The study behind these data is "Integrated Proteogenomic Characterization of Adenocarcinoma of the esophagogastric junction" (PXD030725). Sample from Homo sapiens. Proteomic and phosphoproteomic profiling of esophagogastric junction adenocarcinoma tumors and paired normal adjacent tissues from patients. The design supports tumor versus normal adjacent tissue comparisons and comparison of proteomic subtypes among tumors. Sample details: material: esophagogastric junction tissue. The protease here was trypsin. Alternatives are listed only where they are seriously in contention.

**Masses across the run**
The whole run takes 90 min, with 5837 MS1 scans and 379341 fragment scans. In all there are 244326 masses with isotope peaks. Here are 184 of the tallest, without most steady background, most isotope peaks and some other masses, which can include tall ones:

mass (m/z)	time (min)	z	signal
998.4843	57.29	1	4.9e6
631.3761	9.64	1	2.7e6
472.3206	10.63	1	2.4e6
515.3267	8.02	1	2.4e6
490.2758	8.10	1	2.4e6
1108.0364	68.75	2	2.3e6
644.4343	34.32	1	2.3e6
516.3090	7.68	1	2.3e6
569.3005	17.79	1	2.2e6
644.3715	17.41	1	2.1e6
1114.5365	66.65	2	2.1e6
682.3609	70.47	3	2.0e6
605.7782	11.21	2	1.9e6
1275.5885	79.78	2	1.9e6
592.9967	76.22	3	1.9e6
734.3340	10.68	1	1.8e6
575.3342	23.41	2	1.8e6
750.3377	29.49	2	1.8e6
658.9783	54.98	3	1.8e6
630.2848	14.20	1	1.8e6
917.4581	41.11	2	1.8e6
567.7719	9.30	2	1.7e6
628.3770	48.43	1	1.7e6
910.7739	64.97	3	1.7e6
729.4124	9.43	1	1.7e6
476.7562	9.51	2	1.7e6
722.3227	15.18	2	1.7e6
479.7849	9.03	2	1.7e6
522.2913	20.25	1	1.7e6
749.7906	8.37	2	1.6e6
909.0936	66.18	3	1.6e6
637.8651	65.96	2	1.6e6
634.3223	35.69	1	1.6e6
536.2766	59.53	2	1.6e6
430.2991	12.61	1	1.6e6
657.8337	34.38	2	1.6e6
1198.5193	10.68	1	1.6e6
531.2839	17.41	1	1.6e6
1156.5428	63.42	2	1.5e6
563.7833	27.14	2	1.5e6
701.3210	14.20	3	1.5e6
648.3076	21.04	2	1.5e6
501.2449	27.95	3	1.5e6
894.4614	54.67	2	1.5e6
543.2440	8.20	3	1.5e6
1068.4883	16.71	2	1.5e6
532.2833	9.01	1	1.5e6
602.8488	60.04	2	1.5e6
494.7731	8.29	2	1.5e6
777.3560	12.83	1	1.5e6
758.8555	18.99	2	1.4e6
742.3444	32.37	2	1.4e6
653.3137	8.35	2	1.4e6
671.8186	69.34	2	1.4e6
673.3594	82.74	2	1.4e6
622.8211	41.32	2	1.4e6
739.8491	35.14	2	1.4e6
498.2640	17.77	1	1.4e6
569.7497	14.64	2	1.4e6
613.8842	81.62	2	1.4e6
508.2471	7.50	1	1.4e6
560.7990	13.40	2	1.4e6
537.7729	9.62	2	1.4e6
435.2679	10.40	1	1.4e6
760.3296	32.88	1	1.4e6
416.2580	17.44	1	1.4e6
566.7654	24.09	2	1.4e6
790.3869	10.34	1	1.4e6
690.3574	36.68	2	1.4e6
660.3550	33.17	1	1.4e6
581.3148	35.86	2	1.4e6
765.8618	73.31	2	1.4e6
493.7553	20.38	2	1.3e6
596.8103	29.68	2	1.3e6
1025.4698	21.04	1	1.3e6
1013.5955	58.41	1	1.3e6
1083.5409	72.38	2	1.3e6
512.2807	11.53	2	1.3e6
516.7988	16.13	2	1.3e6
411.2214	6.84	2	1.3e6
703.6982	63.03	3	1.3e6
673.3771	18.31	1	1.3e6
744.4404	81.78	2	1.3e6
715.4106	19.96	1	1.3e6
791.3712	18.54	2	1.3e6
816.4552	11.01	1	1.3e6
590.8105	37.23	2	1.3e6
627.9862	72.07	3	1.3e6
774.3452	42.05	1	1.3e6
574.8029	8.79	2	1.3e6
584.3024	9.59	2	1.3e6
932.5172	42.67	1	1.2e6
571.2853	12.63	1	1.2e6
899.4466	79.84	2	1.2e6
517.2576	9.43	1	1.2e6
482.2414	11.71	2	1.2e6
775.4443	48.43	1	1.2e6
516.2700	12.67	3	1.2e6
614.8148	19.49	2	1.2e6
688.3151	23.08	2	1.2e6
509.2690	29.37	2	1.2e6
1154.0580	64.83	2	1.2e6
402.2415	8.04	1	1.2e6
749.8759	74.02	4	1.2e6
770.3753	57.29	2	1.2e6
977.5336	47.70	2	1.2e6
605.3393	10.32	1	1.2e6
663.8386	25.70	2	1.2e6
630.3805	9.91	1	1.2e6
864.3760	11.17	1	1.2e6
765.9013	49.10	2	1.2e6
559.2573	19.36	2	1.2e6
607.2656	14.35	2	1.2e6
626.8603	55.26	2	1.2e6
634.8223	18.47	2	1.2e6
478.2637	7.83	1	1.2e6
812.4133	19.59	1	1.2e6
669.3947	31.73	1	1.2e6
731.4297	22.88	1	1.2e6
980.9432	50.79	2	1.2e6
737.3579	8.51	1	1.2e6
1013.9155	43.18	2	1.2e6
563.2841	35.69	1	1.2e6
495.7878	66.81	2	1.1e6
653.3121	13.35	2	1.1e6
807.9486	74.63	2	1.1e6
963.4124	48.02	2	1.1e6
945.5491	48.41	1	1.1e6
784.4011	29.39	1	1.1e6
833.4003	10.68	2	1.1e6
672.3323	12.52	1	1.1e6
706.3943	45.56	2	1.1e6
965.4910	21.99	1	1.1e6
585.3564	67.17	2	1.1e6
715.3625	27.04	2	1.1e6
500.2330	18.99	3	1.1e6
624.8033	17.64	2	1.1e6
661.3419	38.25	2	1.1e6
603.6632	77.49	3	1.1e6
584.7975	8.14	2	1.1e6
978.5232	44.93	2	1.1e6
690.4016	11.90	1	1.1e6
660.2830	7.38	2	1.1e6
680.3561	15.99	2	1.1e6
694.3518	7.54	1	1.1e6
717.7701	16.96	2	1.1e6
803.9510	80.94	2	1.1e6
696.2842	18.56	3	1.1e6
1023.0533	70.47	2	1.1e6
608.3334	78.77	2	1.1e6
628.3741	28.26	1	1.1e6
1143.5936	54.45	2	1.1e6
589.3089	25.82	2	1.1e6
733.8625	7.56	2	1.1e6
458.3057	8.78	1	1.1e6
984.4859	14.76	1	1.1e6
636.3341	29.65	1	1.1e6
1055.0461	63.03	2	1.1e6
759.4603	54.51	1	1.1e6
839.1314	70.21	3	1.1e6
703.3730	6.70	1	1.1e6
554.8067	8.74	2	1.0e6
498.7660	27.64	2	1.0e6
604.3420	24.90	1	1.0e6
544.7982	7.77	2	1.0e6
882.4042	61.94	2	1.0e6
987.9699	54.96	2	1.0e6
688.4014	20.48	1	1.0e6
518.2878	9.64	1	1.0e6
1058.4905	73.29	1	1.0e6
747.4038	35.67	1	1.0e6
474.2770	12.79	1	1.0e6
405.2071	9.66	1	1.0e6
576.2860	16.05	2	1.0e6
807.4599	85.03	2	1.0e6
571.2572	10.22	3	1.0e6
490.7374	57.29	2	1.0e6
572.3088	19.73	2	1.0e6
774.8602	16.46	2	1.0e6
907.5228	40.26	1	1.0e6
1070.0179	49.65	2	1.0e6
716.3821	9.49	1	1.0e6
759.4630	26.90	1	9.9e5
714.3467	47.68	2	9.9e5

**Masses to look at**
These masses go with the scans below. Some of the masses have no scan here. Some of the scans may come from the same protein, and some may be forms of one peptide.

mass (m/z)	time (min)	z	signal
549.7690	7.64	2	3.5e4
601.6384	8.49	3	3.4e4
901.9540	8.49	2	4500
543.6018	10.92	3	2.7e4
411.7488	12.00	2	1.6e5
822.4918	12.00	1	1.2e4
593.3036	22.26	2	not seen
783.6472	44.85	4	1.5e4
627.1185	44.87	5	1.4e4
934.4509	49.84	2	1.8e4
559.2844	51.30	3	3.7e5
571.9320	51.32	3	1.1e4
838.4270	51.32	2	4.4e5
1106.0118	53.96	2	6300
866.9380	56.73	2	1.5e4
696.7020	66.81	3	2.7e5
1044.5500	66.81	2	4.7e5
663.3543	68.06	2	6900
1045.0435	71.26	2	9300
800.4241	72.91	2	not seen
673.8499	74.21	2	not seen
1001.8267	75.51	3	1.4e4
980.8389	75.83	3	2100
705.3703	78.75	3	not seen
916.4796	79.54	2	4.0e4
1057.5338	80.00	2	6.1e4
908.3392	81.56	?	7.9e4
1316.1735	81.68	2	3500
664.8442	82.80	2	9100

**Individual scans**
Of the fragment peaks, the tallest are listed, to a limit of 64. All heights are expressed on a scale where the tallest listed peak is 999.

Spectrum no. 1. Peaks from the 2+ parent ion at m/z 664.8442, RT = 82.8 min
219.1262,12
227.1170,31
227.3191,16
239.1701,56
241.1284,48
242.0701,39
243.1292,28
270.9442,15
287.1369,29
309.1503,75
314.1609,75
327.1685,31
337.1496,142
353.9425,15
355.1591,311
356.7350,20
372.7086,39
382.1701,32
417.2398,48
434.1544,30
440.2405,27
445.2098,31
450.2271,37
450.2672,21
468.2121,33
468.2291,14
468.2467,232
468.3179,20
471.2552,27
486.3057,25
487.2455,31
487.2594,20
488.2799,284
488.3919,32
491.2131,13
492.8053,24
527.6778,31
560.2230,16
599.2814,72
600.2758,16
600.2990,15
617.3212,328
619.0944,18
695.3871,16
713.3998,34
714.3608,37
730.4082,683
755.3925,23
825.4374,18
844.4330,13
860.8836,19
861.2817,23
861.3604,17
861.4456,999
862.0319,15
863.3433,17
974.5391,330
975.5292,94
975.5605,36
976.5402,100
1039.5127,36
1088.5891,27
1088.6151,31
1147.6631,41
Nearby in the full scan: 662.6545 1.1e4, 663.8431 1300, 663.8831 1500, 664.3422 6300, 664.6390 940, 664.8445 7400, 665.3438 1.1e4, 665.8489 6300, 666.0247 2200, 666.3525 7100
Interpretation: GN(-17.03)SIIMLEALER
Estimated confidence: 70%
Protein: Putative small nuclear ribonucleoprotein G-like protein 15 (SNRPGP15, A8MWD9) (or a close relative), if the peptide is right
Annotated peaks:
287.1369	y(2)-NH3+
337.1496	b(4)-H2O+
355.1591	b(4)+
417.2398	y(3)+
445.2098	int(MLEA)
450.2271	b(5)-H2O+
468.2467	b(5)+
471.2552	y(4)-NH3+
487.2594	int(IMLE)
488.2799	y(4)+
599.2814	b(6)+
600.2990	y(5)-NH3+
617.3212	y(5)+
730.4082	y(6)+
861.4456	y(7)+

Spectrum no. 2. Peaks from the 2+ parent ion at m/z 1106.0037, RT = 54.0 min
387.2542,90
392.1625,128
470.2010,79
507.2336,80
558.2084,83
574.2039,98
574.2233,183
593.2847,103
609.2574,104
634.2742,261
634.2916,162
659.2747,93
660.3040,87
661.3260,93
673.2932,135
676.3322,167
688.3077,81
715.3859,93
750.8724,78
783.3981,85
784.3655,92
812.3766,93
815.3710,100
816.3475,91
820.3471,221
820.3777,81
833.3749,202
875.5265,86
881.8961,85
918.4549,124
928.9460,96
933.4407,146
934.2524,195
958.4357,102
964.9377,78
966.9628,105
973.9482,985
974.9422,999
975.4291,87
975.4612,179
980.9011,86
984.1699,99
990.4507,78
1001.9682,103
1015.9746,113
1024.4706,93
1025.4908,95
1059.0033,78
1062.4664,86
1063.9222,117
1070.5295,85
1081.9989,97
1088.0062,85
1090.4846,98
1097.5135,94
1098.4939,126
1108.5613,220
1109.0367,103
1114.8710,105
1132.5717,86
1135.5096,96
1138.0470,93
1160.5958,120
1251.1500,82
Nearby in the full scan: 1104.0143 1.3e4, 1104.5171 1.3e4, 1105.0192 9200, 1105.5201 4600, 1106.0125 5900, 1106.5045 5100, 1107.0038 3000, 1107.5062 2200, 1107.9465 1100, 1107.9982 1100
Interpretation: YTPSGQAGAAASESLFVSN(-17.03)HAY
Estimated confidence: 70%
Protein: Fructose-bisphosphate aldolase A (ALDOA, P04075), if the peptide is right
Annotated peaks:
574.2233	y(5)+
634.2916	b(6)+
673.2932	y(6)+
815.3710	b(9)-H2O+
816.3475	b(9)-NH3+
820.3777	y(7)+
833.3749	b(9)+
881.8961	y(18)++
933.4407	y(8)+
958.4357	b(11)-NH3+
964.9377	y(20)-H2O++
973.9482	y(20)++
975.4612	b(11)+
1015.9746	y(21)-NH3++
1024.4706	y(21)++
1062.4664	b(12)+

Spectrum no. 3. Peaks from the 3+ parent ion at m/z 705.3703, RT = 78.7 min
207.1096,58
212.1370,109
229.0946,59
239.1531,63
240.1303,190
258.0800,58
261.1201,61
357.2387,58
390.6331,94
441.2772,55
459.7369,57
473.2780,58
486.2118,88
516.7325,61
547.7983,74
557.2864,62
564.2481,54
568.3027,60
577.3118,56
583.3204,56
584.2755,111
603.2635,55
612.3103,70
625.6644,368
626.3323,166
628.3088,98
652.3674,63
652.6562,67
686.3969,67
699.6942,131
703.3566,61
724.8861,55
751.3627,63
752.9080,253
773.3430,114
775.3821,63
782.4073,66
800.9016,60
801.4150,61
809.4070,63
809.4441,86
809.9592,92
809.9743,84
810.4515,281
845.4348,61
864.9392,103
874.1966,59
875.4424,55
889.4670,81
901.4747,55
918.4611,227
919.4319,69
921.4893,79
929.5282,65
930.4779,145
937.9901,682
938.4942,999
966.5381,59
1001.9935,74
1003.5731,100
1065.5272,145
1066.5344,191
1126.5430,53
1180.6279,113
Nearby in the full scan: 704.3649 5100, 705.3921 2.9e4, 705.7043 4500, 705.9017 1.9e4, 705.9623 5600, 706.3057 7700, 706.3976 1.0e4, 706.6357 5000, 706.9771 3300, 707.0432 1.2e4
Interpretation: (+26.02)-VNPC(+57.02)IGGVILFHETLYQK
Estimated confidence: 35%
Protein: Fructose-bisphosphate aldolase A (ALDOA, P04075), if the peptide is right
Annotated peaks:
212.1370	a(2)+
240.1303	b(2)+
459.7369	y(7)++
625.6644	y(16)+++
652.3674	y(5)+
699.6942	precursor-NH3+++
752.9080	y(13)++
782.4073	b(14)++
809.4441	y(14)++
889.4670	y(15)++
918.4611	y(7)+
937.9901	y(16)++
938.4942	y(16)++ M+1
1065.5272	y(8)+
1066.5344	y(8)+ M+1

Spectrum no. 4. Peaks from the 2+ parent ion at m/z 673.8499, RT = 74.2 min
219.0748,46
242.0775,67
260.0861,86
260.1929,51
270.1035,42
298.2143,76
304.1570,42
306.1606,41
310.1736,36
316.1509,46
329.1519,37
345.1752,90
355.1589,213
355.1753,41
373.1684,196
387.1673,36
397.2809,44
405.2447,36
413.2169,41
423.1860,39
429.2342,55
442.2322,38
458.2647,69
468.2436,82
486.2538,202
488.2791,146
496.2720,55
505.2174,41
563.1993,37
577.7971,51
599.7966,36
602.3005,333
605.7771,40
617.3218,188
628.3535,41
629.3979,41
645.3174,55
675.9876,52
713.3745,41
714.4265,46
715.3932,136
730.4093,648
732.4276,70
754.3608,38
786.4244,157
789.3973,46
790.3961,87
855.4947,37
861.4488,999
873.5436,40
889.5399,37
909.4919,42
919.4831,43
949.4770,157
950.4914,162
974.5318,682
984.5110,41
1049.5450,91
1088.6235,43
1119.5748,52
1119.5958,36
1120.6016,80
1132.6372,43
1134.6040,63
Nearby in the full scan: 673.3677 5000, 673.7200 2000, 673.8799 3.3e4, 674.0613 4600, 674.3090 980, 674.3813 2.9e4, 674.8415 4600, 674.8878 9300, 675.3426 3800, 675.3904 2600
Interpretation: GN(+0.98)SIIMLEALER
Estimated confidence: 98%
Protein: Putative small nuclear ribonucleoprotein G-like protein 15 (SNRPGP15, A8MWD9) (or a close relative)
Annotated peaks:
242.0775	b(3)-H2O+
260.0861	b(3)+
304.1570	y(2)+
316.1509	int(N(+0.98)SI)
345.1752	a(4)+
355.1589	b(4)-H2O+
373.1684	b(4)+
429.2342	int(N(+0.98)SII)
468.2436	b(5)-H2O+
486.2538	b(5)+
488.2791	y(4)+
617.3218	y(5)+
713.3745	y(6)-NH3+
730.4093	y(6)+
861.4488	y(7)+
974.5318	y(8)+

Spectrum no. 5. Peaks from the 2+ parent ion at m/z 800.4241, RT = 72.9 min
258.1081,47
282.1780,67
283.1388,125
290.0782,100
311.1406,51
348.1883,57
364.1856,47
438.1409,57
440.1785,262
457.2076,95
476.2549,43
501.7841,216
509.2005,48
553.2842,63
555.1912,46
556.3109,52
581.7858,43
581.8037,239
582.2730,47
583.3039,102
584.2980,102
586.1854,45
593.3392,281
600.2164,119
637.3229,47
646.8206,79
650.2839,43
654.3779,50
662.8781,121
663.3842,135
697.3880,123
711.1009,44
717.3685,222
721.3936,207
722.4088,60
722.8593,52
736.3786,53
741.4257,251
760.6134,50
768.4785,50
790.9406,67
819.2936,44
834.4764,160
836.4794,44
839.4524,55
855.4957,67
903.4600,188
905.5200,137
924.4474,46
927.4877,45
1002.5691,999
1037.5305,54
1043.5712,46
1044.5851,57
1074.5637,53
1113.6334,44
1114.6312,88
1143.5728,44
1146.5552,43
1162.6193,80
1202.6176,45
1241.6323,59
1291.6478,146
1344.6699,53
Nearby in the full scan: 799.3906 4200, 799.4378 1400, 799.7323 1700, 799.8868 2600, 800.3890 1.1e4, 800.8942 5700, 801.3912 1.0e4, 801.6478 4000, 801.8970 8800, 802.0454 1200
Interpretation: unknown

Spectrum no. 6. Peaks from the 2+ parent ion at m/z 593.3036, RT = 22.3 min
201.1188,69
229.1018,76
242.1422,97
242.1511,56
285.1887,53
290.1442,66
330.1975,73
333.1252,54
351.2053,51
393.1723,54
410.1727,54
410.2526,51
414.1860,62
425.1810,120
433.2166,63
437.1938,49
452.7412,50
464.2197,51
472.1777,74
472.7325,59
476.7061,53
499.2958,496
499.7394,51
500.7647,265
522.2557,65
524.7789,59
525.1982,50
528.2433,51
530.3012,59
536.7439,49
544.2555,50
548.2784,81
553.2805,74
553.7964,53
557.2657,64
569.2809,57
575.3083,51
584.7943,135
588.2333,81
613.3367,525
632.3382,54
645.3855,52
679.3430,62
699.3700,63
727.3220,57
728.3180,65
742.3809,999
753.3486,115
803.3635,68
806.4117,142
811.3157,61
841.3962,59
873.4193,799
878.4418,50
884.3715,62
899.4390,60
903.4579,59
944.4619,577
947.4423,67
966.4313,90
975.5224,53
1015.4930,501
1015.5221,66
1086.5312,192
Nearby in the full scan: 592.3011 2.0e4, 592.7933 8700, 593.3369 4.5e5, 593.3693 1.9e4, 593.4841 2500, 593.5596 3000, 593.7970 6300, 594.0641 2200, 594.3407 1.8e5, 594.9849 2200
Interpretation: VAAAMENPNLR
Estimated confidence: 99%
Protein: Cytosolic iron-sulfur assembly component 2A (CIAO2A, Q9H5X1)
Annotated peaks:
242.1511	b(3)+
464.2197	y(8)-NH3++
472.7325	y(8)++
499.2958	y(4)+
499.7394	y(9)-NH3++
584.7943	precursor-NH3++
613.3367	y(5)+
742.3809	y(6)+
873.4193	y(7)+
944.4619	y(8)+
1015.4930	y(9)+
1086.5312	y(10)+

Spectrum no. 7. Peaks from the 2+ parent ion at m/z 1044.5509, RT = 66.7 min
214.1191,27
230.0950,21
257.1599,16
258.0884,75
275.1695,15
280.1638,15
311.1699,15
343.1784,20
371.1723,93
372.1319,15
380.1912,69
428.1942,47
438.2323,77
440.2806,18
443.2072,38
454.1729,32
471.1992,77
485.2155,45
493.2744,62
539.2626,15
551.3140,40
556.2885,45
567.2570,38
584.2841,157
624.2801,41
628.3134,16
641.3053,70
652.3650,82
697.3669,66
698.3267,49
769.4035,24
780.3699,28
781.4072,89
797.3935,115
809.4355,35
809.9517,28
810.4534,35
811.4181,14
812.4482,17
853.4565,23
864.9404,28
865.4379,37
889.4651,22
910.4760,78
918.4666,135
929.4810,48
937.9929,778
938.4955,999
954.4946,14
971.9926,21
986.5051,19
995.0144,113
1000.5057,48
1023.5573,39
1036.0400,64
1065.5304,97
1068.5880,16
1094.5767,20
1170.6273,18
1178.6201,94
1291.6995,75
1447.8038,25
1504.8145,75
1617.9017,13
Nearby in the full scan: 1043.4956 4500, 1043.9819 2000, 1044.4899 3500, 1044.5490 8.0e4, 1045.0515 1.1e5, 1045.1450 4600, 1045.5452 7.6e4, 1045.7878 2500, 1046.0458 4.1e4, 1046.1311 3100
Interpretation: VNPC(+57.02)IGGVILFHETLYQK
Estimated confidence: 99%
Protein: Fructose-bisphosphate aldolase A (ALDOA, P04075)
Annotated peaks:
214.1191	b(2)+
230.0950	int(PC(+57.02)-CO)
257.1599	y(2)-H2O+
258.0884	int(PC(+57.02))
275.1695	y(2)+
311.1699	b(3)+
371.1723	int(PC(+57.02)I)
372.1319	int(NPC(+57.02))
428.1942	int(PC(+57.02)IG)
438.2323	y(3)+
443.2072	a(4)+
454.1729	b(4)-NH3+
471.1992	b(4)+
485.2155	int(NPC(+57.02)I)
551.3140	y(4)+
556.2885	a(5)+
567.2570	b(5)-NH3+
584.2841	b(5)+
624.2801	b(6)-NH3+
641.3053	b(6)+
652.3650	y(5)+
698.3267	b(7)+
769.4035	b(14)++
780.3699	b(8)-NH3+
781.4072	y(6)+
797.3935	b(8)+
889.4651	y(15)++
910.4760	b(9)+
918.4666	y(7)+
929.4810	y(16)-NH3++
937.9929	y(16)++
938.4955	y(16)++ M+1
986.5051	y(17)-NH3++
995.0144	y(17)++
1023.5573	b(10)+
1036.0400	precursor-NH3++
1065.5304	y(8)+
1170.6273	b(11)+
1178.6201	y(9)+
1291.6995	y(10)+
1447.8038	y(12)+
1504.8145	y(13)+
1617.9017	y(14)+

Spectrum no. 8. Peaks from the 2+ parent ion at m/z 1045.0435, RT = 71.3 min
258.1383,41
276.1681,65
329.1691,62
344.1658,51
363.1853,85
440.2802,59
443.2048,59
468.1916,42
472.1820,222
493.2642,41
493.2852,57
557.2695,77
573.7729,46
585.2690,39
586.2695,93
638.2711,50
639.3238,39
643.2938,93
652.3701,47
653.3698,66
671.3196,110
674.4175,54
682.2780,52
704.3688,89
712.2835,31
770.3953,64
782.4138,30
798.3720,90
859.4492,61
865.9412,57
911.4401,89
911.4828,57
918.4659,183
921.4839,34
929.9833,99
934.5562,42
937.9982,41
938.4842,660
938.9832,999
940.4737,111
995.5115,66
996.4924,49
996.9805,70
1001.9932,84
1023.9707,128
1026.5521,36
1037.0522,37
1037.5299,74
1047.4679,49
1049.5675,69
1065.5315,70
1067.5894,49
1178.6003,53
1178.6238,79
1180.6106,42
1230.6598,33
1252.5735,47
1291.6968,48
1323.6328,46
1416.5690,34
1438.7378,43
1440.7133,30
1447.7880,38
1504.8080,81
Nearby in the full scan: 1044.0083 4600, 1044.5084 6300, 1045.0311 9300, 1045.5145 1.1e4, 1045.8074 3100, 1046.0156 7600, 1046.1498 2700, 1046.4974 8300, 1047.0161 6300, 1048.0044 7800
Against scan 7, this peptide measures about 0.99 Da heavier. Recurring here: that scan's y(5)+, y(7)+, y(8)+, y(9)+, y(10)+, y(12)+, y(13)+ and y(16)++. Moved by the same mass, divided by the ion's charge: scan 7's b(4)+ to 472.1820, b(5)+ to 585.2690, b(8)+ to 798.3720, y(17)++ to 995.5115.
Interpretation: VN(+0.98)PC(+57.02)IGGVILFHETLYQK
Estimated confidence: 85%
Protein: Fructose-bisphosphate aldolase A (ALDOA, P04075)
Annotated peaks:
472.1820	b(4)+
585.2690	b(5)+
652.3701	y(5)+
682.2780	b(7)-NH3+
798.3720	b(8)+
911.4828	b(9)+
918.4659	y(7)+
937.9982	y(16)++
995.5115	y(17)++
1065.5315	y(8)+
1178.6238	y(9)+
1291.6968	y(10)+
1447.7880	y(12)+
1504.8080	y(13)+

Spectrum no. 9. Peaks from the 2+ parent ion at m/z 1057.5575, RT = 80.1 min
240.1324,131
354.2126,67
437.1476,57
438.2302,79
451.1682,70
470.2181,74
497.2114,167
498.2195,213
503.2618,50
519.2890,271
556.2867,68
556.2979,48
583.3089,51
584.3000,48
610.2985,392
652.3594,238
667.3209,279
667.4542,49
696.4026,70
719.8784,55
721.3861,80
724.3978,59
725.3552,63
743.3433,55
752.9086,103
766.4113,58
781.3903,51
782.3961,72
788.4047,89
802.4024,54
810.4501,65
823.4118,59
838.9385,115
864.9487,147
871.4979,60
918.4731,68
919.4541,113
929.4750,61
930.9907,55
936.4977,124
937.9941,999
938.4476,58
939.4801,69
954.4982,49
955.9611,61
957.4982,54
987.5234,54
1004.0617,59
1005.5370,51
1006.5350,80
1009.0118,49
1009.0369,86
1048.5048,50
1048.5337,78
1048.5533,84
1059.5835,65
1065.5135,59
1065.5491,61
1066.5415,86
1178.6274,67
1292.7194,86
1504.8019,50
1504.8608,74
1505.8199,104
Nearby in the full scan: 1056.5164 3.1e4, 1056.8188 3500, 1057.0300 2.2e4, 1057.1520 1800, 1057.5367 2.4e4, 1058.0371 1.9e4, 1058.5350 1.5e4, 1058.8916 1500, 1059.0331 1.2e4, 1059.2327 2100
Against scan 7, this peptide measures about 26.01 Da heavier. Recurring here: scan 7's y(3)+, y(5)+, y(7)+, y(8)+, y(9)+, y(13)+ and y(16)++. Shifted by that mass: scan 7's b(2)+ to 240.1324, b(4)+ to 497.2114, b(5)+ to 610.2985, b(6)+ to 667.3209, b(8)+ to 823.4118.
Interpretation: (+26.02)-VNPC(+57.02)IGGVILFHETLYQK
Estimated confidence: 85%
Protein: Fructose-bisphosphate aldolase A (ALDOA, P04075)
Annotated peaks:
240.1324	b(2)+
438.2302	y(3)+
497.2114	b(4)+
610.2985	b(5)+
652.3594	y(5)+
667.3209	b(6)+
724.3978	y(12)++
752.9086	y(13)++
782.3961	b(14)++
823.4118	b(8)+
838.9385	b(15)++
918.4731	y(7)+
919.4541	b(9)-NH3+
929.4750	y(16)-NH3++
936.4977	b(9)+
937.9941	y(16)++
1048.5048	y(8)-NH3+
1048.5533	precursor-H2O++
1065.5491	y(8)+
1178.6274	y(9)+
1504.8019	y(13)+

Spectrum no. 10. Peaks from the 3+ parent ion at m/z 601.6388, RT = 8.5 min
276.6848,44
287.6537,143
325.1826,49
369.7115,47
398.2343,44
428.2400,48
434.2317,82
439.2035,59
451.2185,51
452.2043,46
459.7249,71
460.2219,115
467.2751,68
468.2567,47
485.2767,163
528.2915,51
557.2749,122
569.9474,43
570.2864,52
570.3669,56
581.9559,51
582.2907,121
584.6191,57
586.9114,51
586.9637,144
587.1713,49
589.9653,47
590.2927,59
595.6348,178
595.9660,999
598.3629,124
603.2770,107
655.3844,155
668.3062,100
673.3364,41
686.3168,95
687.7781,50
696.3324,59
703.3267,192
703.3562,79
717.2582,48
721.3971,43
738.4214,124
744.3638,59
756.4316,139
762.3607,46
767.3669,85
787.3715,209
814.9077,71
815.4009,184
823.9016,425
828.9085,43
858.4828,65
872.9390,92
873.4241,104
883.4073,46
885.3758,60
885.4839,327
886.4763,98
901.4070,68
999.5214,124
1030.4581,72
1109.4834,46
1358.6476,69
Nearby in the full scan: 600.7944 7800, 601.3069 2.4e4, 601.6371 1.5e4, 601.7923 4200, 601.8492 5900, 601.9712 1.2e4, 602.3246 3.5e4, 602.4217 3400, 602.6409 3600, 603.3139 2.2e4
Interpretation: RLQSIGTENTEENRR
Estimated confidence: 99%
Protein: Fructose-bisphosphate aldolase A (ALDOA, P04075)
Annotated peaks:
287.6537	y(4)++
369.7115	b(7)-H2O++
428.2400	y(3)-NH3+
434.2317	b(8)-H2O++
451.2185	y(7)-NH3++
459.7249	y(7)++
467.2751	b(4)-H2O+
468.2567	b(4)-NH3+
485.2767	b(4)+
557.2749	y(4)-NH3+
570.3669	a(5)+
595.6348	precursor-H2O+++
595.9660	precursor-NH3+++
598.3629	b(5)+
603.2770	y(10)++
655.3844	b(6)+
686.3168	y(5)-NH3+
703.3267	y(12)++
703.3562	y(5)+
738.4214	b(7)-H2O+
756.4316	b(7)+
767.3669	y(13)++
787.3715	y(6)-NH3+
814.9077	b(14)++
815.4009	y(14)-NH3++
823.9016	y(14)++
885.4839	b(8)+
901.4070	y(7)-NH3+
999.5214	b(9)+
1030.4581	y(8)-NH3+
1358.6476	b(12)+

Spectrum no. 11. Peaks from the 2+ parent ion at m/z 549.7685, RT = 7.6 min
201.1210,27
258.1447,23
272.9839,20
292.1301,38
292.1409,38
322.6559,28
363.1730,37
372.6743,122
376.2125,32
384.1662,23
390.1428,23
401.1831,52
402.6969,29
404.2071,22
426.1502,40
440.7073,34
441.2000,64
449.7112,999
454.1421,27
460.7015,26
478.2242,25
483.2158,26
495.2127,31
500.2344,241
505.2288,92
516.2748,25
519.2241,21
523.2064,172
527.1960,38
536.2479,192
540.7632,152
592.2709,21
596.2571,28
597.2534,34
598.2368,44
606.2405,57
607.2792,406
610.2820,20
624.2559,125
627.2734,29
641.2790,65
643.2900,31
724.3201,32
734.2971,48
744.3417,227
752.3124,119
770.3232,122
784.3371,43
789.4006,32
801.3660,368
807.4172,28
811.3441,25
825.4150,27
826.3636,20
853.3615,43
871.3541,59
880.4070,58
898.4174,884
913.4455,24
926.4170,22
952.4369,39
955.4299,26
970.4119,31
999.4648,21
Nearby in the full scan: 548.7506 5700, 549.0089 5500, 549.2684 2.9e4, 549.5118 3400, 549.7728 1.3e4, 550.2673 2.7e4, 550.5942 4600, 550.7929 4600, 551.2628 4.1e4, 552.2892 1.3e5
Interpretation: VTPGHAC(+57.02)TQK
Estimated confidence: 99%
Protein: Fructose-bisphosphate aldolase A (ALDOA, P04075)
Annotated peaks:
201.1210	b(2)+
258.1447	y(2)-NH3+
292.1409	int(PGH)
363.1730	int(PGHA)
372.6743	y(6)++
376.2125	y(3)+
390.1428	int(C(+57.02)TQ)
401.1831	y(7)++
426.1502	int(GHAC(+57.02))
440.7073	y(8)-H2O++
441.2000	y(8)-NH3++
449.7112	y(8)++
500.2344	y(9)++
519.2241	y(4)-NH3+
523.2064	int(PGHAC(+57.02))
536.2479	y(4)+
540.7632	precursor-H2O++
607.2792	y(5)+
624.2559	int(PGHAC(+57.02)T)
744.3417	y(6)+
784.3371	y(7)-NH3+
801.3660	y(7)+
880.4070	y(8)-H2O+
898.4174	y(8)+
952.4369	b(9)+
999.4648	y(9)+

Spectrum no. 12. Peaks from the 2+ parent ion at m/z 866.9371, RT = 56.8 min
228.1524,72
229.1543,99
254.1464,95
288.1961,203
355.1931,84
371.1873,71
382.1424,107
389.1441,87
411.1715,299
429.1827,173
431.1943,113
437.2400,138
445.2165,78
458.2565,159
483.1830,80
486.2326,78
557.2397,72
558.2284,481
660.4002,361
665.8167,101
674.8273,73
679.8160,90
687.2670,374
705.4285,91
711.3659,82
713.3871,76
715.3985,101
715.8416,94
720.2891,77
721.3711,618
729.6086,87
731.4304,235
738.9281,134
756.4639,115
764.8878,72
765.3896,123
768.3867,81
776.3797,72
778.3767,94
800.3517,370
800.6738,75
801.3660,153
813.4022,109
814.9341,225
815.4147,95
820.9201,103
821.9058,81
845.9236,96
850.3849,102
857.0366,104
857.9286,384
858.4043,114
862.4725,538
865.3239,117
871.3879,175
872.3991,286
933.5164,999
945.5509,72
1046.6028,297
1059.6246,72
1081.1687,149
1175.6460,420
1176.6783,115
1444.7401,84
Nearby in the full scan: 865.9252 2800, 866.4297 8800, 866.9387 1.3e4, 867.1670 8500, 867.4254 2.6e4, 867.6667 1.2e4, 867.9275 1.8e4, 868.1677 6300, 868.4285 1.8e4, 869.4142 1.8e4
Interpretation: (+57.02)-FSHEEIAMATVTALR
Estimated confidence: 85%
Protein: Fructose-bisphosphate aldolase A (ALDOA, P04075)
Annotated peaks:
288.1961	y(2)+
411.1715	b(3)-H2O+
429.1827	b(3)+
458.2565	y(9)-H2O++
483.1830	int(SHEE)
558.2284	b(4)+
660.4002	y(6)+
687.2670	b(5)+
721.3711	y(13)++
731.4304	y(7)+
764.8878	y(14)++
765.3896	y(14)++ M+1
800.3517	b(6)+
857.9286	precursor-H2O++
858.4043	precursor-NH3++
862.4725	y(8)+
871.3879	b(7)+
933.5164	y(9)+
1046.6028	y(10)+
1175.6460	y(11)+

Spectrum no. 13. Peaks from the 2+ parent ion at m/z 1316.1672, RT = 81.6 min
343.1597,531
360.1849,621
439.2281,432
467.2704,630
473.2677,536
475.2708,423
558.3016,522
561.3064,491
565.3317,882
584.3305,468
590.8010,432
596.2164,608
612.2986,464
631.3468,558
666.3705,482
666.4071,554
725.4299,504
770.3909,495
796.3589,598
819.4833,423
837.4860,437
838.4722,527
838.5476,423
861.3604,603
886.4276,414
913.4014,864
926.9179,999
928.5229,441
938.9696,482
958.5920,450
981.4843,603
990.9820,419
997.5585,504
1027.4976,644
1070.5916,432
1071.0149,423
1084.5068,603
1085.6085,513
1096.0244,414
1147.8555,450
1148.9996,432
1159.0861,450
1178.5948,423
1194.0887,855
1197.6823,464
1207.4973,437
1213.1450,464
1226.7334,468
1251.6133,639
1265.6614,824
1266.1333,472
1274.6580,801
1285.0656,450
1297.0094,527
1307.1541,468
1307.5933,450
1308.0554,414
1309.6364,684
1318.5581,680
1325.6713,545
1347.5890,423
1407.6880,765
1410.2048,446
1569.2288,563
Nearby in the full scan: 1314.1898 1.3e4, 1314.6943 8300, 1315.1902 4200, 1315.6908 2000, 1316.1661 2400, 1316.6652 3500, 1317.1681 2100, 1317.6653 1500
Interpretation: TVPPAVTGITFLSGGQSEEEASINLN
Estimated confidence: 70%
Protein: Fructose-bisphosphate aldolase A (ALDOA, P04075), if the peptide is right
Annotated peaks:
343.1597	y(3)-NH3+
360.1849	y(3)+
473.2677	y(4)+
565.3317	b(6)+
631.3468	y(6)+
666.3705	b(7)+
1197.6823	b(12)+
1307.1541	precursor-H2O++
1347.5890	y(13)+

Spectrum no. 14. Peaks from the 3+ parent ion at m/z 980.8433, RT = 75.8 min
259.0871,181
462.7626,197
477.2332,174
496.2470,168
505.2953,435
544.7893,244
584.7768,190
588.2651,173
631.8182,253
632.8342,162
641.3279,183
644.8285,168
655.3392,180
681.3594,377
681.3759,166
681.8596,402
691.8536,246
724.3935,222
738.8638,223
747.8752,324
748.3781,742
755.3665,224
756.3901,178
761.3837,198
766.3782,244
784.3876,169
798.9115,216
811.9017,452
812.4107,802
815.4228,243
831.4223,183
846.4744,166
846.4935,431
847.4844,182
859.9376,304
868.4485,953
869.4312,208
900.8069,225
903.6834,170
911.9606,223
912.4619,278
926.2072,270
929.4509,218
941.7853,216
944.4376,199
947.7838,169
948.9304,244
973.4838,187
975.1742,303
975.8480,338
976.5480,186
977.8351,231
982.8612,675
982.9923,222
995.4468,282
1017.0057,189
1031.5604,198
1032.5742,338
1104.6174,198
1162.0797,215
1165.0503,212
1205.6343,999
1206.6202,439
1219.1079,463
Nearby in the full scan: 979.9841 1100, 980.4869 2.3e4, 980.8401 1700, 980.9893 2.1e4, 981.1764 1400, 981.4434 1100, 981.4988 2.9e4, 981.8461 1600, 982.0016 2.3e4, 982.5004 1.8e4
Interpretation: LTGHLGPVMC(+57.02)LTVDQISSGQDLIITGSK
Estimated confidence: 90%
Protein: Kinesin-like protein KIF21A (KIF21A, Q7Z4S6)
Annotated peaks:
505.2953	y(5)+
631.8182	b(12)-H2O++
681.3594	b(13)-H2O++
681.8596	b(13)-H2O++ M+1
738.8638	b(14)-H2O++
747.8752	b(14)++
811.9017	b(15)++
812.4107	b(15)++ M+1
846.4935	y(8)+
859.9376	b(16)-NH3++
868.4485	b(16)++
911.9606	b(17)++
912.4619	b(17)++ M+1
975.1742	precursor-NH3+++
1031.5604	y(10)+
1162.0797	b(22)++
1205.6343	y(12)+

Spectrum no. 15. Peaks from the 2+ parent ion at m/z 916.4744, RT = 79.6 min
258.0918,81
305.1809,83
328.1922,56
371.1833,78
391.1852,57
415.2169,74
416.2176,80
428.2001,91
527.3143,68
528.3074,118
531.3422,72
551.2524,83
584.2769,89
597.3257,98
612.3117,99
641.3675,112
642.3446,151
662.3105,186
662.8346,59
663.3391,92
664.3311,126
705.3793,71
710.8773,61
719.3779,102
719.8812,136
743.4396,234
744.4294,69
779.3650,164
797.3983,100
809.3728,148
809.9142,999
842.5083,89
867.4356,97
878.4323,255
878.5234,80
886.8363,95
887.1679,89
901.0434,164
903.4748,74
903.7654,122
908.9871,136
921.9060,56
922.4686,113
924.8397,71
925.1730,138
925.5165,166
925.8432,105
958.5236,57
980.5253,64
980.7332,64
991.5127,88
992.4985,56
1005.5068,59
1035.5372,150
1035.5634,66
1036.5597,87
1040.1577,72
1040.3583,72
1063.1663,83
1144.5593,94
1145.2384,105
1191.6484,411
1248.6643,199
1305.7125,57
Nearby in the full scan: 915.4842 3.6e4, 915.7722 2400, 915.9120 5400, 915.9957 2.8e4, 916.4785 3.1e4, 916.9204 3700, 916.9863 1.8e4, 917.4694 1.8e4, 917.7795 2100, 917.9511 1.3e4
Compared with scan 7, the neutral mass is about 256.15 Da lighter. The peaks in common include scan 7's b(5)+ and b(8)+. Moved by the same mass: scan 7's y(7)+ to 662.3105 (y(5)+ here), y(8)+ to 809.3728 (y(6)+ here), y(9)+ to 922.4686 (y(7)+ here), y(10)+ to 1035.5634 (y(8)+ here), y(12)+ to 1191.6484 (y(10)+ here).
Interpretation: VNPC(+57.02)IGGVILFHETLY
Estimated confidence: 90%
Protein: Fructose-bisphosphate aldolase A (ALDOA, P04075)
Annotated peaks:
428.2001	int(PC(+57.02)IG)
584.2769	b(5)+
662.3105	y(5)+
797.3983	b(8)+
809.3728	y(6)+
809.9142	y(14)++
922.4686	y(7)+
1035.5634	y(8)+
1191.6484	y(10)+
1248.6643	y(11)+

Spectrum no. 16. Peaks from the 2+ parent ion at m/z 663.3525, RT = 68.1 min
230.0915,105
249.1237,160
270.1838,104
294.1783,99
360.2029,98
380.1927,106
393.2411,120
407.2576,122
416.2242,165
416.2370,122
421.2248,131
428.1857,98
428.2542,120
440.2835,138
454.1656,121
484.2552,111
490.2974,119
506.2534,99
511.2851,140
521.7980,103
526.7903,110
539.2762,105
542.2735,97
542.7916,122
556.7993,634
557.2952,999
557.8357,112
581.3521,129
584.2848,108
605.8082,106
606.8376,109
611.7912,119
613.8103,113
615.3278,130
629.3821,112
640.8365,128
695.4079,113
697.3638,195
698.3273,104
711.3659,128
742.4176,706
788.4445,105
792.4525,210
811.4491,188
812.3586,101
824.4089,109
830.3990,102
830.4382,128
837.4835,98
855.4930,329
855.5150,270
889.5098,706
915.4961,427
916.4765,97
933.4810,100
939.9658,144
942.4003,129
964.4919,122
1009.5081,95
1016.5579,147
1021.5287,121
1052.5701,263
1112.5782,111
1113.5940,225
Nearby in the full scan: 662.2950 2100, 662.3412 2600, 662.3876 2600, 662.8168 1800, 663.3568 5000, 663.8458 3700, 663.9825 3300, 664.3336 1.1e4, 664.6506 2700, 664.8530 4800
Against scan 15, this peptide measures about 506.24 Da lighter. Shared peaks include scan 15's b(5)+. Moved by the same mass, divided by the ion's charge: that scan's y(7)+ to 416.2242 (y(3)+ here), y(11)+ to 742.4176 (y(7)+ here), y(14)++ to 556.7993 (y(10)++ here).
Interpretation: VNPC(+57.02)IGGVILFH
Estimated confidence: 99%
Protein: Fructose-bisphosphate aldolase A (ALDOA, P04075)
Annotated peaks:
416.2242	y(3)+
428.2542	y(8)++
454.1656	b(4)-NH3+
556.7993	y(10)++
584.2848	b(5)+
613.8103	y(11)++
698.3273	b(7)+
742.4176	y(7)+
855.5150	y(8)+
1112.5782	y(10)+

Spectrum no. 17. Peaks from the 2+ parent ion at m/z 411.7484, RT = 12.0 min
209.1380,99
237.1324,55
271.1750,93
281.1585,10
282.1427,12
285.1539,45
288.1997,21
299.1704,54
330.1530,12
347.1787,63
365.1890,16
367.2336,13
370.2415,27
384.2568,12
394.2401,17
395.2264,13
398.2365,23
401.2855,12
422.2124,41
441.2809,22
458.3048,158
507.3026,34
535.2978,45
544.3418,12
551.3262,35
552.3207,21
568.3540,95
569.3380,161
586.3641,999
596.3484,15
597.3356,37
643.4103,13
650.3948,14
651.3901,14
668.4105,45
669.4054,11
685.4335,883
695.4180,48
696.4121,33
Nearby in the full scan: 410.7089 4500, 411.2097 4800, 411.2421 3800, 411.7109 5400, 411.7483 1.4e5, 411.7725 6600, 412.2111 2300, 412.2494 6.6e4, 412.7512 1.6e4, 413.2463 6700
Interpretation: HVQGILR
Estimated confidence: 99%
Protein: Putative small nuclear ribonucleoprotein G-like protein 15 (SNRPGP15, A8MWD9) (or a close relative)
Annotated peaks:
209.1380	a(2)+
237.1324	b(2)+
271.1750	y(2)-NH3+
285.1539	int(VQG)
288.1997	y(2)+
299.1704	int(QGI)
347.1787	b(3)-H2O+
365.1890	b(3)+
384.2568	y(3)-NH3+
398.2365	int(VQGI)
401.2855	y(3)+
422.2124	b(4)+
441.2809	y(4)-NH3+
458.3048	y(4)+
507.3026	a(5)+
535.2978	b(5)+
569.3380	y(5)-NH3+
586.3641	y(5)+
668.4105	y(6)-NH3+
685.4335	y(6)+

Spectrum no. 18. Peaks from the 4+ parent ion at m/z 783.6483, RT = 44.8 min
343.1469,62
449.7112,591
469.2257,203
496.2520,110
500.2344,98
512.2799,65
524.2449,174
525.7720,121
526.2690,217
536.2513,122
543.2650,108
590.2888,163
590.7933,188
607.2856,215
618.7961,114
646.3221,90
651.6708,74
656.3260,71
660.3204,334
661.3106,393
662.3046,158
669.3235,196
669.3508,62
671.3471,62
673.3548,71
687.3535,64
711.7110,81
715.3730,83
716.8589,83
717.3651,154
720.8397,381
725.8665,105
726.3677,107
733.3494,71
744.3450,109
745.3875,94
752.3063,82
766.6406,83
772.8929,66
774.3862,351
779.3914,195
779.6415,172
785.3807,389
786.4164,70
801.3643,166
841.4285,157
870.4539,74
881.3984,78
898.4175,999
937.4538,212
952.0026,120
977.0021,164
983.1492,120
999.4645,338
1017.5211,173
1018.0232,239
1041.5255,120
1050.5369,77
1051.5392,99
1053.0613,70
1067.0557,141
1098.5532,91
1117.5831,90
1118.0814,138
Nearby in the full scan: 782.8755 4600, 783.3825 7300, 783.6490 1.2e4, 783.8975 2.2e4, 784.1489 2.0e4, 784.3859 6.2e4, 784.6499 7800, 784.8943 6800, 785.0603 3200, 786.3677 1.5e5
Against scan 11, the neutral mass is about 2033.04 Da heavier. Recurring here: scan 11's y(4)+, y(5)+, y(6)+, y(7)+, y(8)+, y(8)++, y(9)+ and y(9)++.
Interpretation: ALSDHHIYLEGTLLKPNMVTPGHAC(+57.02)TQK
Estimated confidence: 99%
Protein: Fructose-bisphosphate aldolase A (ALDOA, P04075)
Annotated peaks:
449.7112	y(8)++
469.2257	b(8)++
496.2520	a(5)+
500.2344	y(9)++
524.2449	b(5)+
525.7720	b(9)++
536.2513	y(4)+
590.2888	b(10)++
590.7933	b(10)++ M+1
607.2856	y(5)+
618.7961	b(11)++
651.6708	y(18)+++
660.3204	b(12)-H2O++
661.3106	b(6)+
669.3235	b(12)++
711.7110	b(19)+++
716.8589	b(13)-H2O++
720.8397	y(13)++
725.8665	b(13)++
726.3677	b(13)++ M+1
744.3450	y(6)+
745.3875	b(20)+++
774.3862	b(7)+
779.3914	precursor-NH3++++
779.6415	precursor-NH3++++ M+1
801.3643	y(7)+
841.4285	y(15)++
881.3984	y(8)-NH3+
898.4175	y(8)+
937.4538	b(8)+
952.0026	b(17)++
977.0021	y(18)++
983.1492	y(26)+++
999.4645	y(9)+
1017.5211	b(18)++
1018.0232	b(18)++ M+1
1041.5255	y(19)++
1050.5369	b(9)+
1051.5392	b(9)+ M+1
1067.0557	b(19)++
1117.5831	b(20)++
1118.0814	b(20)++ M+1

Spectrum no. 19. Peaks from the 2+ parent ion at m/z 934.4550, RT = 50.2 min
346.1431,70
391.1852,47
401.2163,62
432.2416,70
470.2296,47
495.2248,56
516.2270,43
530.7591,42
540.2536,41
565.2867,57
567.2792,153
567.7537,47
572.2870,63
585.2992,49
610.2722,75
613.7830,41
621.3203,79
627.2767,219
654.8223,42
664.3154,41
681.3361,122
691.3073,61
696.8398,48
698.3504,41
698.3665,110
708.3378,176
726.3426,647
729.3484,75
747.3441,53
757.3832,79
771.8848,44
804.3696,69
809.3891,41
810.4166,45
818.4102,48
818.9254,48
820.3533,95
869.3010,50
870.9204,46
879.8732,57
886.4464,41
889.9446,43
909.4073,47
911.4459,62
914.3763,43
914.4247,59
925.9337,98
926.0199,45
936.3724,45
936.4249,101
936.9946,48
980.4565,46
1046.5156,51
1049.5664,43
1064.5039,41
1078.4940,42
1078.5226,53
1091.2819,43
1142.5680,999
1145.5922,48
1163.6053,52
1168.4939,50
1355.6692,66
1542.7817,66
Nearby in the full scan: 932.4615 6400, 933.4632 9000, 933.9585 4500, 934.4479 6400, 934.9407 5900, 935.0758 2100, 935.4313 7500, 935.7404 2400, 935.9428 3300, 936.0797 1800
Interpretation: YYSVNVPIQDGIQDEK
Estimated confidence: 90%
Protein: Histone deacetylase 8 (HDAC8, Q9BY41)
Annotated peaks:
391.1852	y(3)+
495.2248	b(4)-H2O+
621.3203	y(11)++
627.2767	b(5)+
698.3504	a(6)+
708.3378	b(6)-H2O+
726.3426	b(6)+
804.3696	y(7)+
914.4247	y(8)-H2O+
925.9337	precursor-NH3++
1046.5156	b(9)-H2O+
1142.5680	y(10)+
1355.6692	y(12)+

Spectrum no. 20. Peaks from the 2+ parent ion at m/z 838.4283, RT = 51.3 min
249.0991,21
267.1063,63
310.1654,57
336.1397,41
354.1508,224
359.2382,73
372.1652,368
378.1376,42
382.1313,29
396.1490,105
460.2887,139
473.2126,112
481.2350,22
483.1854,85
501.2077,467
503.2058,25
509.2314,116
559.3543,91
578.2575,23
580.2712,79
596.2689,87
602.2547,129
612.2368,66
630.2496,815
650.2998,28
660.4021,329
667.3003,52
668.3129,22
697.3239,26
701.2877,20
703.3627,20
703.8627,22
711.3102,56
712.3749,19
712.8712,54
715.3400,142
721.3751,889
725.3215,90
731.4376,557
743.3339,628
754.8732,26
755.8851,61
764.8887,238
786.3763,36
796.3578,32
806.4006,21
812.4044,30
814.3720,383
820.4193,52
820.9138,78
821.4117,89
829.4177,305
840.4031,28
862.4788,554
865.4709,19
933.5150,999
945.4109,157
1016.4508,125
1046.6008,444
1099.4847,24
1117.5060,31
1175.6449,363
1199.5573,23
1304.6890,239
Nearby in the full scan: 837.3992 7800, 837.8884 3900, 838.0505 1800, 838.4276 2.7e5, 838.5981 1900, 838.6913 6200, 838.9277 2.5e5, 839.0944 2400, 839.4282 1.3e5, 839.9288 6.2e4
Compared with scan 12, this peptide measures about 57.02 Da lighter. The peaks in common include that scan's y(6)+, y(7)+, y(8)+, y(9)+, y(10)+, y(11)+, y(13)++ and y(14)++. Moved by the same mass: scan 12's b(3)+ to 372.1652, b(4)+ to 501.2077, b(5)+ to 630.2496, b(6)+ to 743.3339, b(7)+ to 814.3720.
Interpretation: FSHEEIAMATVTALR
Estimated confidence: 99%
Protein: Fructose-bisphosphate aldolase A (ALDOA, P04075)
Annotated peaks:
249.0991	int(HE-H2O)
267.1063	int(HE)
354.1508	b(3)-H2O+
359.2382	y(3)+
372.1652	b(3)+
378.1376	int(HEE-H2O)
396.1490	int(HEE)
460.2887	y(4)+
473.2126	b(8)++
483.1854	int(SHEE)
501.2077	b(4)+
509.2314	int(HEEI)
559.3543	y(5)+
602.2547	a(5)+
612.2368	b(5)-H2O+
630.2496	b(5)+
650.2998	b(12)-H2O++
660.4021	y(6)+
712.3749	y(13)-H2O++
715.3400	a(6)+
721.3751	y(13)++
725.3215	b(6)-H2O+
731.4376	y(7)+
743.3339	b(6)+
755.8851	y(14)-H2O++
764.8887	y(14)++
786.3763	a(7)+
796.3578	b(7)-H2O+
814.3720	b(7)+
829.4177	precursor-H2O++
862.4788	y(8)+
933.5150	y(9)+
945.4109	b(8)+
1016.4508	b(9)+
1046.6008	y(10)+
1099.4847	b(10)-H2O+
1175.6449	y(11)+
1304.6890	y(12)+

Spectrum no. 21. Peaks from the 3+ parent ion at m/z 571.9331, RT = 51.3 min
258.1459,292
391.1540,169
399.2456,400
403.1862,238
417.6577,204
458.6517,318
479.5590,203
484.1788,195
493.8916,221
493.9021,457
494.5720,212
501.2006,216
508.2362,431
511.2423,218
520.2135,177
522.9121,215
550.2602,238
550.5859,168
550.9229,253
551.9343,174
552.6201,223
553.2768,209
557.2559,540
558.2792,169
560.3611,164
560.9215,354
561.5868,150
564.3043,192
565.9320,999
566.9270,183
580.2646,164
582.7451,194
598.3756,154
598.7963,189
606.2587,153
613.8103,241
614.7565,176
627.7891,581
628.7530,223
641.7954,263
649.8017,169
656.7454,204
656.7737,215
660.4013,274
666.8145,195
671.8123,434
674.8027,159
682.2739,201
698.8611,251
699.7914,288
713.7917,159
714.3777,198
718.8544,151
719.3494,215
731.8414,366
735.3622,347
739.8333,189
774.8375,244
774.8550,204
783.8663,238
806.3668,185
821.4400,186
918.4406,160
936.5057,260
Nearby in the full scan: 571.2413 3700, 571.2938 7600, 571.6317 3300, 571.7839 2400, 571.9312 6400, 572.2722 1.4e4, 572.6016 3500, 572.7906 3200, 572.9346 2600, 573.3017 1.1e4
Interpretation: unidentified

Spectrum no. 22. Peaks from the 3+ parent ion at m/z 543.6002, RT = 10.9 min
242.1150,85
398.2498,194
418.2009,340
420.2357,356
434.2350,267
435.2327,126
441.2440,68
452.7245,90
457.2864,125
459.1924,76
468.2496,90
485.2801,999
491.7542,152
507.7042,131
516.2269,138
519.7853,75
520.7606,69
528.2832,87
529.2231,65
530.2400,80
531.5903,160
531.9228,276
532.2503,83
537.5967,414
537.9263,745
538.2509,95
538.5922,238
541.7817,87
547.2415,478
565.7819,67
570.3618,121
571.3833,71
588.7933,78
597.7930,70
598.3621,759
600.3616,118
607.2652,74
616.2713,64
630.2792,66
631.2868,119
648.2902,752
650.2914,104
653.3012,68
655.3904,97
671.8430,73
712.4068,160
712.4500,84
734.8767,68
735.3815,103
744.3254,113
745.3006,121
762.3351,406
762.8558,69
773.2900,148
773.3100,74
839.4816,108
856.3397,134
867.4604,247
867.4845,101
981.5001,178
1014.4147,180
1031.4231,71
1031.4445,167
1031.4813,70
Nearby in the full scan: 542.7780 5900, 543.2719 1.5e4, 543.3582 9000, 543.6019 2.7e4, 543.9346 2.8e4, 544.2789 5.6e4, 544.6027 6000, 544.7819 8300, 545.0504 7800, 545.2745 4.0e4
Against scan 10, this peptide measures about 174.12 Da lighter. Recurring here: that scan's b(4)+, b(5)+ and b(6)+. Shifted by that mass, divided by the ion's charge: that scan's y(10)++ to 516.2269 (y(9)++ here), y(12)++ to 616.2713 (y(11)++ here).
Interpretation: RLQSIGTE(-18.01)NTEENR
Estimated confidence: 65%
Other contenders: RLQSIGT(-18.01)ENTEENR (25%)
The site of the modification is ambiguous.
Protein: Fructose-bisphosphate aldolase A (ALDOA, P04075)
Annotated peaks for the leading candidate:
398.2498	b(3)+
418.2009	y(3)+
434.2350	b(8)++
457.2864	a(4)+
468.2496	b(4)-NH3+
485.2801	b(4)+
507.7042	y(9)-NH3++
516.2269	y(9)++
529.2231	y(4)-H2O+
537.5967	precursor-H2O+++
537.9263	precursor-NH3+++
541.7817	b(10)++
547.2415	y(4)+
597.7930	b(11)-NH3++
598.3621	b(5)+
607.2652	y(11)-H2O++
616.2713	y(11)++
630.2792	y(5)-H2O+
648.2902	y(5)+
655.3904	b(6)+
744.3254	y(6)-H2O+
745.3006	y(6)-NH3+
762.3351	y(6)+
856.3397	y(7)-NH3+
867.4604	b(8)+
981.5001	b(9)+
1014.4147	y(9)-NH3+
1031.4445	y(9)+

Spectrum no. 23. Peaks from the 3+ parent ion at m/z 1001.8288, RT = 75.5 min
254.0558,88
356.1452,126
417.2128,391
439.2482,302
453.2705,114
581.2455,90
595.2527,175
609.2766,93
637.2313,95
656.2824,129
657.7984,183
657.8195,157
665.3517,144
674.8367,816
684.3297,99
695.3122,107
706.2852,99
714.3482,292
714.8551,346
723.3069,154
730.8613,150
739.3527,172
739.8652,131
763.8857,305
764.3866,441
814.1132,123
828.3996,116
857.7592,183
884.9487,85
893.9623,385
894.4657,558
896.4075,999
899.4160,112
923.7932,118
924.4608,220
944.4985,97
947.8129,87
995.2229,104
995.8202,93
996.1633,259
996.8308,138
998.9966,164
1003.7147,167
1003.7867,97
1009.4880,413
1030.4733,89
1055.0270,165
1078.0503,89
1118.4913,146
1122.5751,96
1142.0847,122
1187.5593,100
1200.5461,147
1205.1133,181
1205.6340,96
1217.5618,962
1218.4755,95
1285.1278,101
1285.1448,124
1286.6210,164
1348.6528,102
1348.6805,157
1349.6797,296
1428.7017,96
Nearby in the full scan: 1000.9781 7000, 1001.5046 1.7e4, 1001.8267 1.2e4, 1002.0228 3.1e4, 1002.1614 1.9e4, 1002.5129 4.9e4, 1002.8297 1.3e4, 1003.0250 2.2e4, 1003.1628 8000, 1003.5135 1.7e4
Interpretation: YASIC(+57.02)QQN(-17.03)GIVPIVEPEILPDGDHDLK
Estimated confidence: 20%
Other contenders: YASIC(+57.02)QQ(-17.03)NGIVPIVEPEILPDGDHDLK (10%); YASIC(+57.02)Q(-17.03)QNGIVPIVEPEILPDGDHDLK (5%)
The site of the modification is ambiguous.
Protein: Fructose-bisphosphate aldolase A (ALDOA, P04075) (or a close relative), if the peptide is right
Annotated peaks for the leading candidate:
356.1452	int(EPE)
417.2128	b(4)-H2O+
453.2705	int(PEIL)
595.2527	b(5)+
665.3517	int(PIVEPE)
674.8367	y(12)++
684.3297	y(6)+
695.3122	a(6)+
706.2852	b(6)-NH3+
723.3069	b(6)+
739.3527	y(13)++
884.9487	y(16)-H2O++
893.9623	y(16)++
894.4657	y(16)++ M+1
896.4075	y(8)+
923.7932	y(25)+++
995.8202	precursor-H2O+++
996.1633	precursor-H2O+++ M+1
1009.4880	y(9)+
1118.4913	b(10)+
1122.5751	y(10)+
1205.1133	y(22)++
1217.5618	b(11)+
1285.1278	y(23)++
1348.6805	y(12)+

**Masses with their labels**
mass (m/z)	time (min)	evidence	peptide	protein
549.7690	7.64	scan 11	VTPGHAC(+57.02)TQK	ALDOA
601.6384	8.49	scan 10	RLQSIGTENTEENRR	ALDOA
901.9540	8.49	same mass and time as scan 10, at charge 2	RLQSIGTENTEENRR	ALDOA
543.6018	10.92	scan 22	RLQSIGTE(-18.01)NTEENR (site uncertain)	ALDOA
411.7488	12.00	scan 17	HVQGILR	SNRPGP15 (or a close relative)
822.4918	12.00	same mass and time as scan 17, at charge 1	HVQGILR	SNRPGP15 (or a close relative)
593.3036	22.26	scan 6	VAAAMENPNLR	CIAO2A
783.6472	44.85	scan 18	ALSDHHIYLEGTLLKPNMVTPGHAC(+57.02)TQK	ALDOA
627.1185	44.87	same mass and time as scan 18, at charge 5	ALSDHHIYLEGTLLKPNMVTPGHAC(+57.02)TQK	ALDOA
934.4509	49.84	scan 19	YYSVNVPIQDGIQDEK	HDAC8
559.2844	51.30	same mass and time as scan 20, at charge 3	FSHEEIAMATVTALR	ALDOA
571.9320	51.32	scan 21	unassigned	-
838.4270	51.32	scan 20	FSHEEIAMATVTALR	ALDOA
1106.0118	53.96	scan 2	YTPSGQAGAAASESLFVSN(-17.03)HAY (uncertain)	ALDOA, if the peptide is right
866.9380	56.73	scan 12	(+57.02)-FSHEEIAMATVTALR	ALDOA
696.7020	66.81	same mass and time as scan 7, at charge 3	VNPC(+57.02)IGGVILFHETLYQK	ALDOA
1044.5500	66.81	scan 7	VNPC(+57.02)IGGVILFHETLYQK	ALDOA
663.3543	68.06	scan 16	VNPC(+57.02)IGGVILFH	ALDOA
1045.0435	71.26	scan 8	VN(+0.98)PC(+57.02)IGGVILFHETLYQK	ALDOA
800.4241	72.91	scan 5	unassigned	-
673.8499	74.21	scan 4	GN(+0.98)SIIMLEALER	SNRPGP15 (or a close relative)
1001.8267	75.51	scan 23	YASIC(+57.02)QQN(-17.03)GIVPIVEPEILPDGDHDLK (only a guess)	ALDOA (or a close relative), if the peptide is right
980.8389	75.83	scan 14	LTGHLGPVMC(+57.02)LTVDQISSGQDLIITGSK	KIF21A
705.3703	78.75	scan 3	(+26.02)-VNPC(+57.02)IGGVILFHETLYQK (only a guess)	ALDOA, if the peptide is right
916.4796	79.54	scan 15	VNPC(+57.02)IGGVILFHETLY	ALDOA
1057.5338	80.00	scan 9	(+26.02)-VNPC(+57.02)IGGVILFHETLYQK	ALDOA
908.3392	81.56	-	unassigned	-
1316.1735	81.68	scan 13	TVPPAVTGITFLSGGQSEEEASINLN (uncertain)	ALDOA, if the peptide is right
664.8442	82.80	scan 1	GN(-17.03)SIIMLEALER (uncertain)	SNRPGP15 (or a close relative), if the peptide is right

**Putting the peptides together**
- Scans 4 and 17: 2 peptides of Putative small nuclear ribonucleoprotein G-like protein 15 (SNRPGP15, A8MWD9). These scans cover residues 26-32 and 64-75 of its 76 residues. Each could also come from a close relative. Scan 1 may belong here too.
- Scans 7, 8, 9, 10, 11, 12, 15, 16, 18, 20 and 22: 8 peptides of Fructose-bisphosphate aldolase A (ALDOA, P04075). These scans cover residues 43-57, 70-87 and 216-258 of its 364 residues. Scans 2, 3, 13 and 23 may belong here too.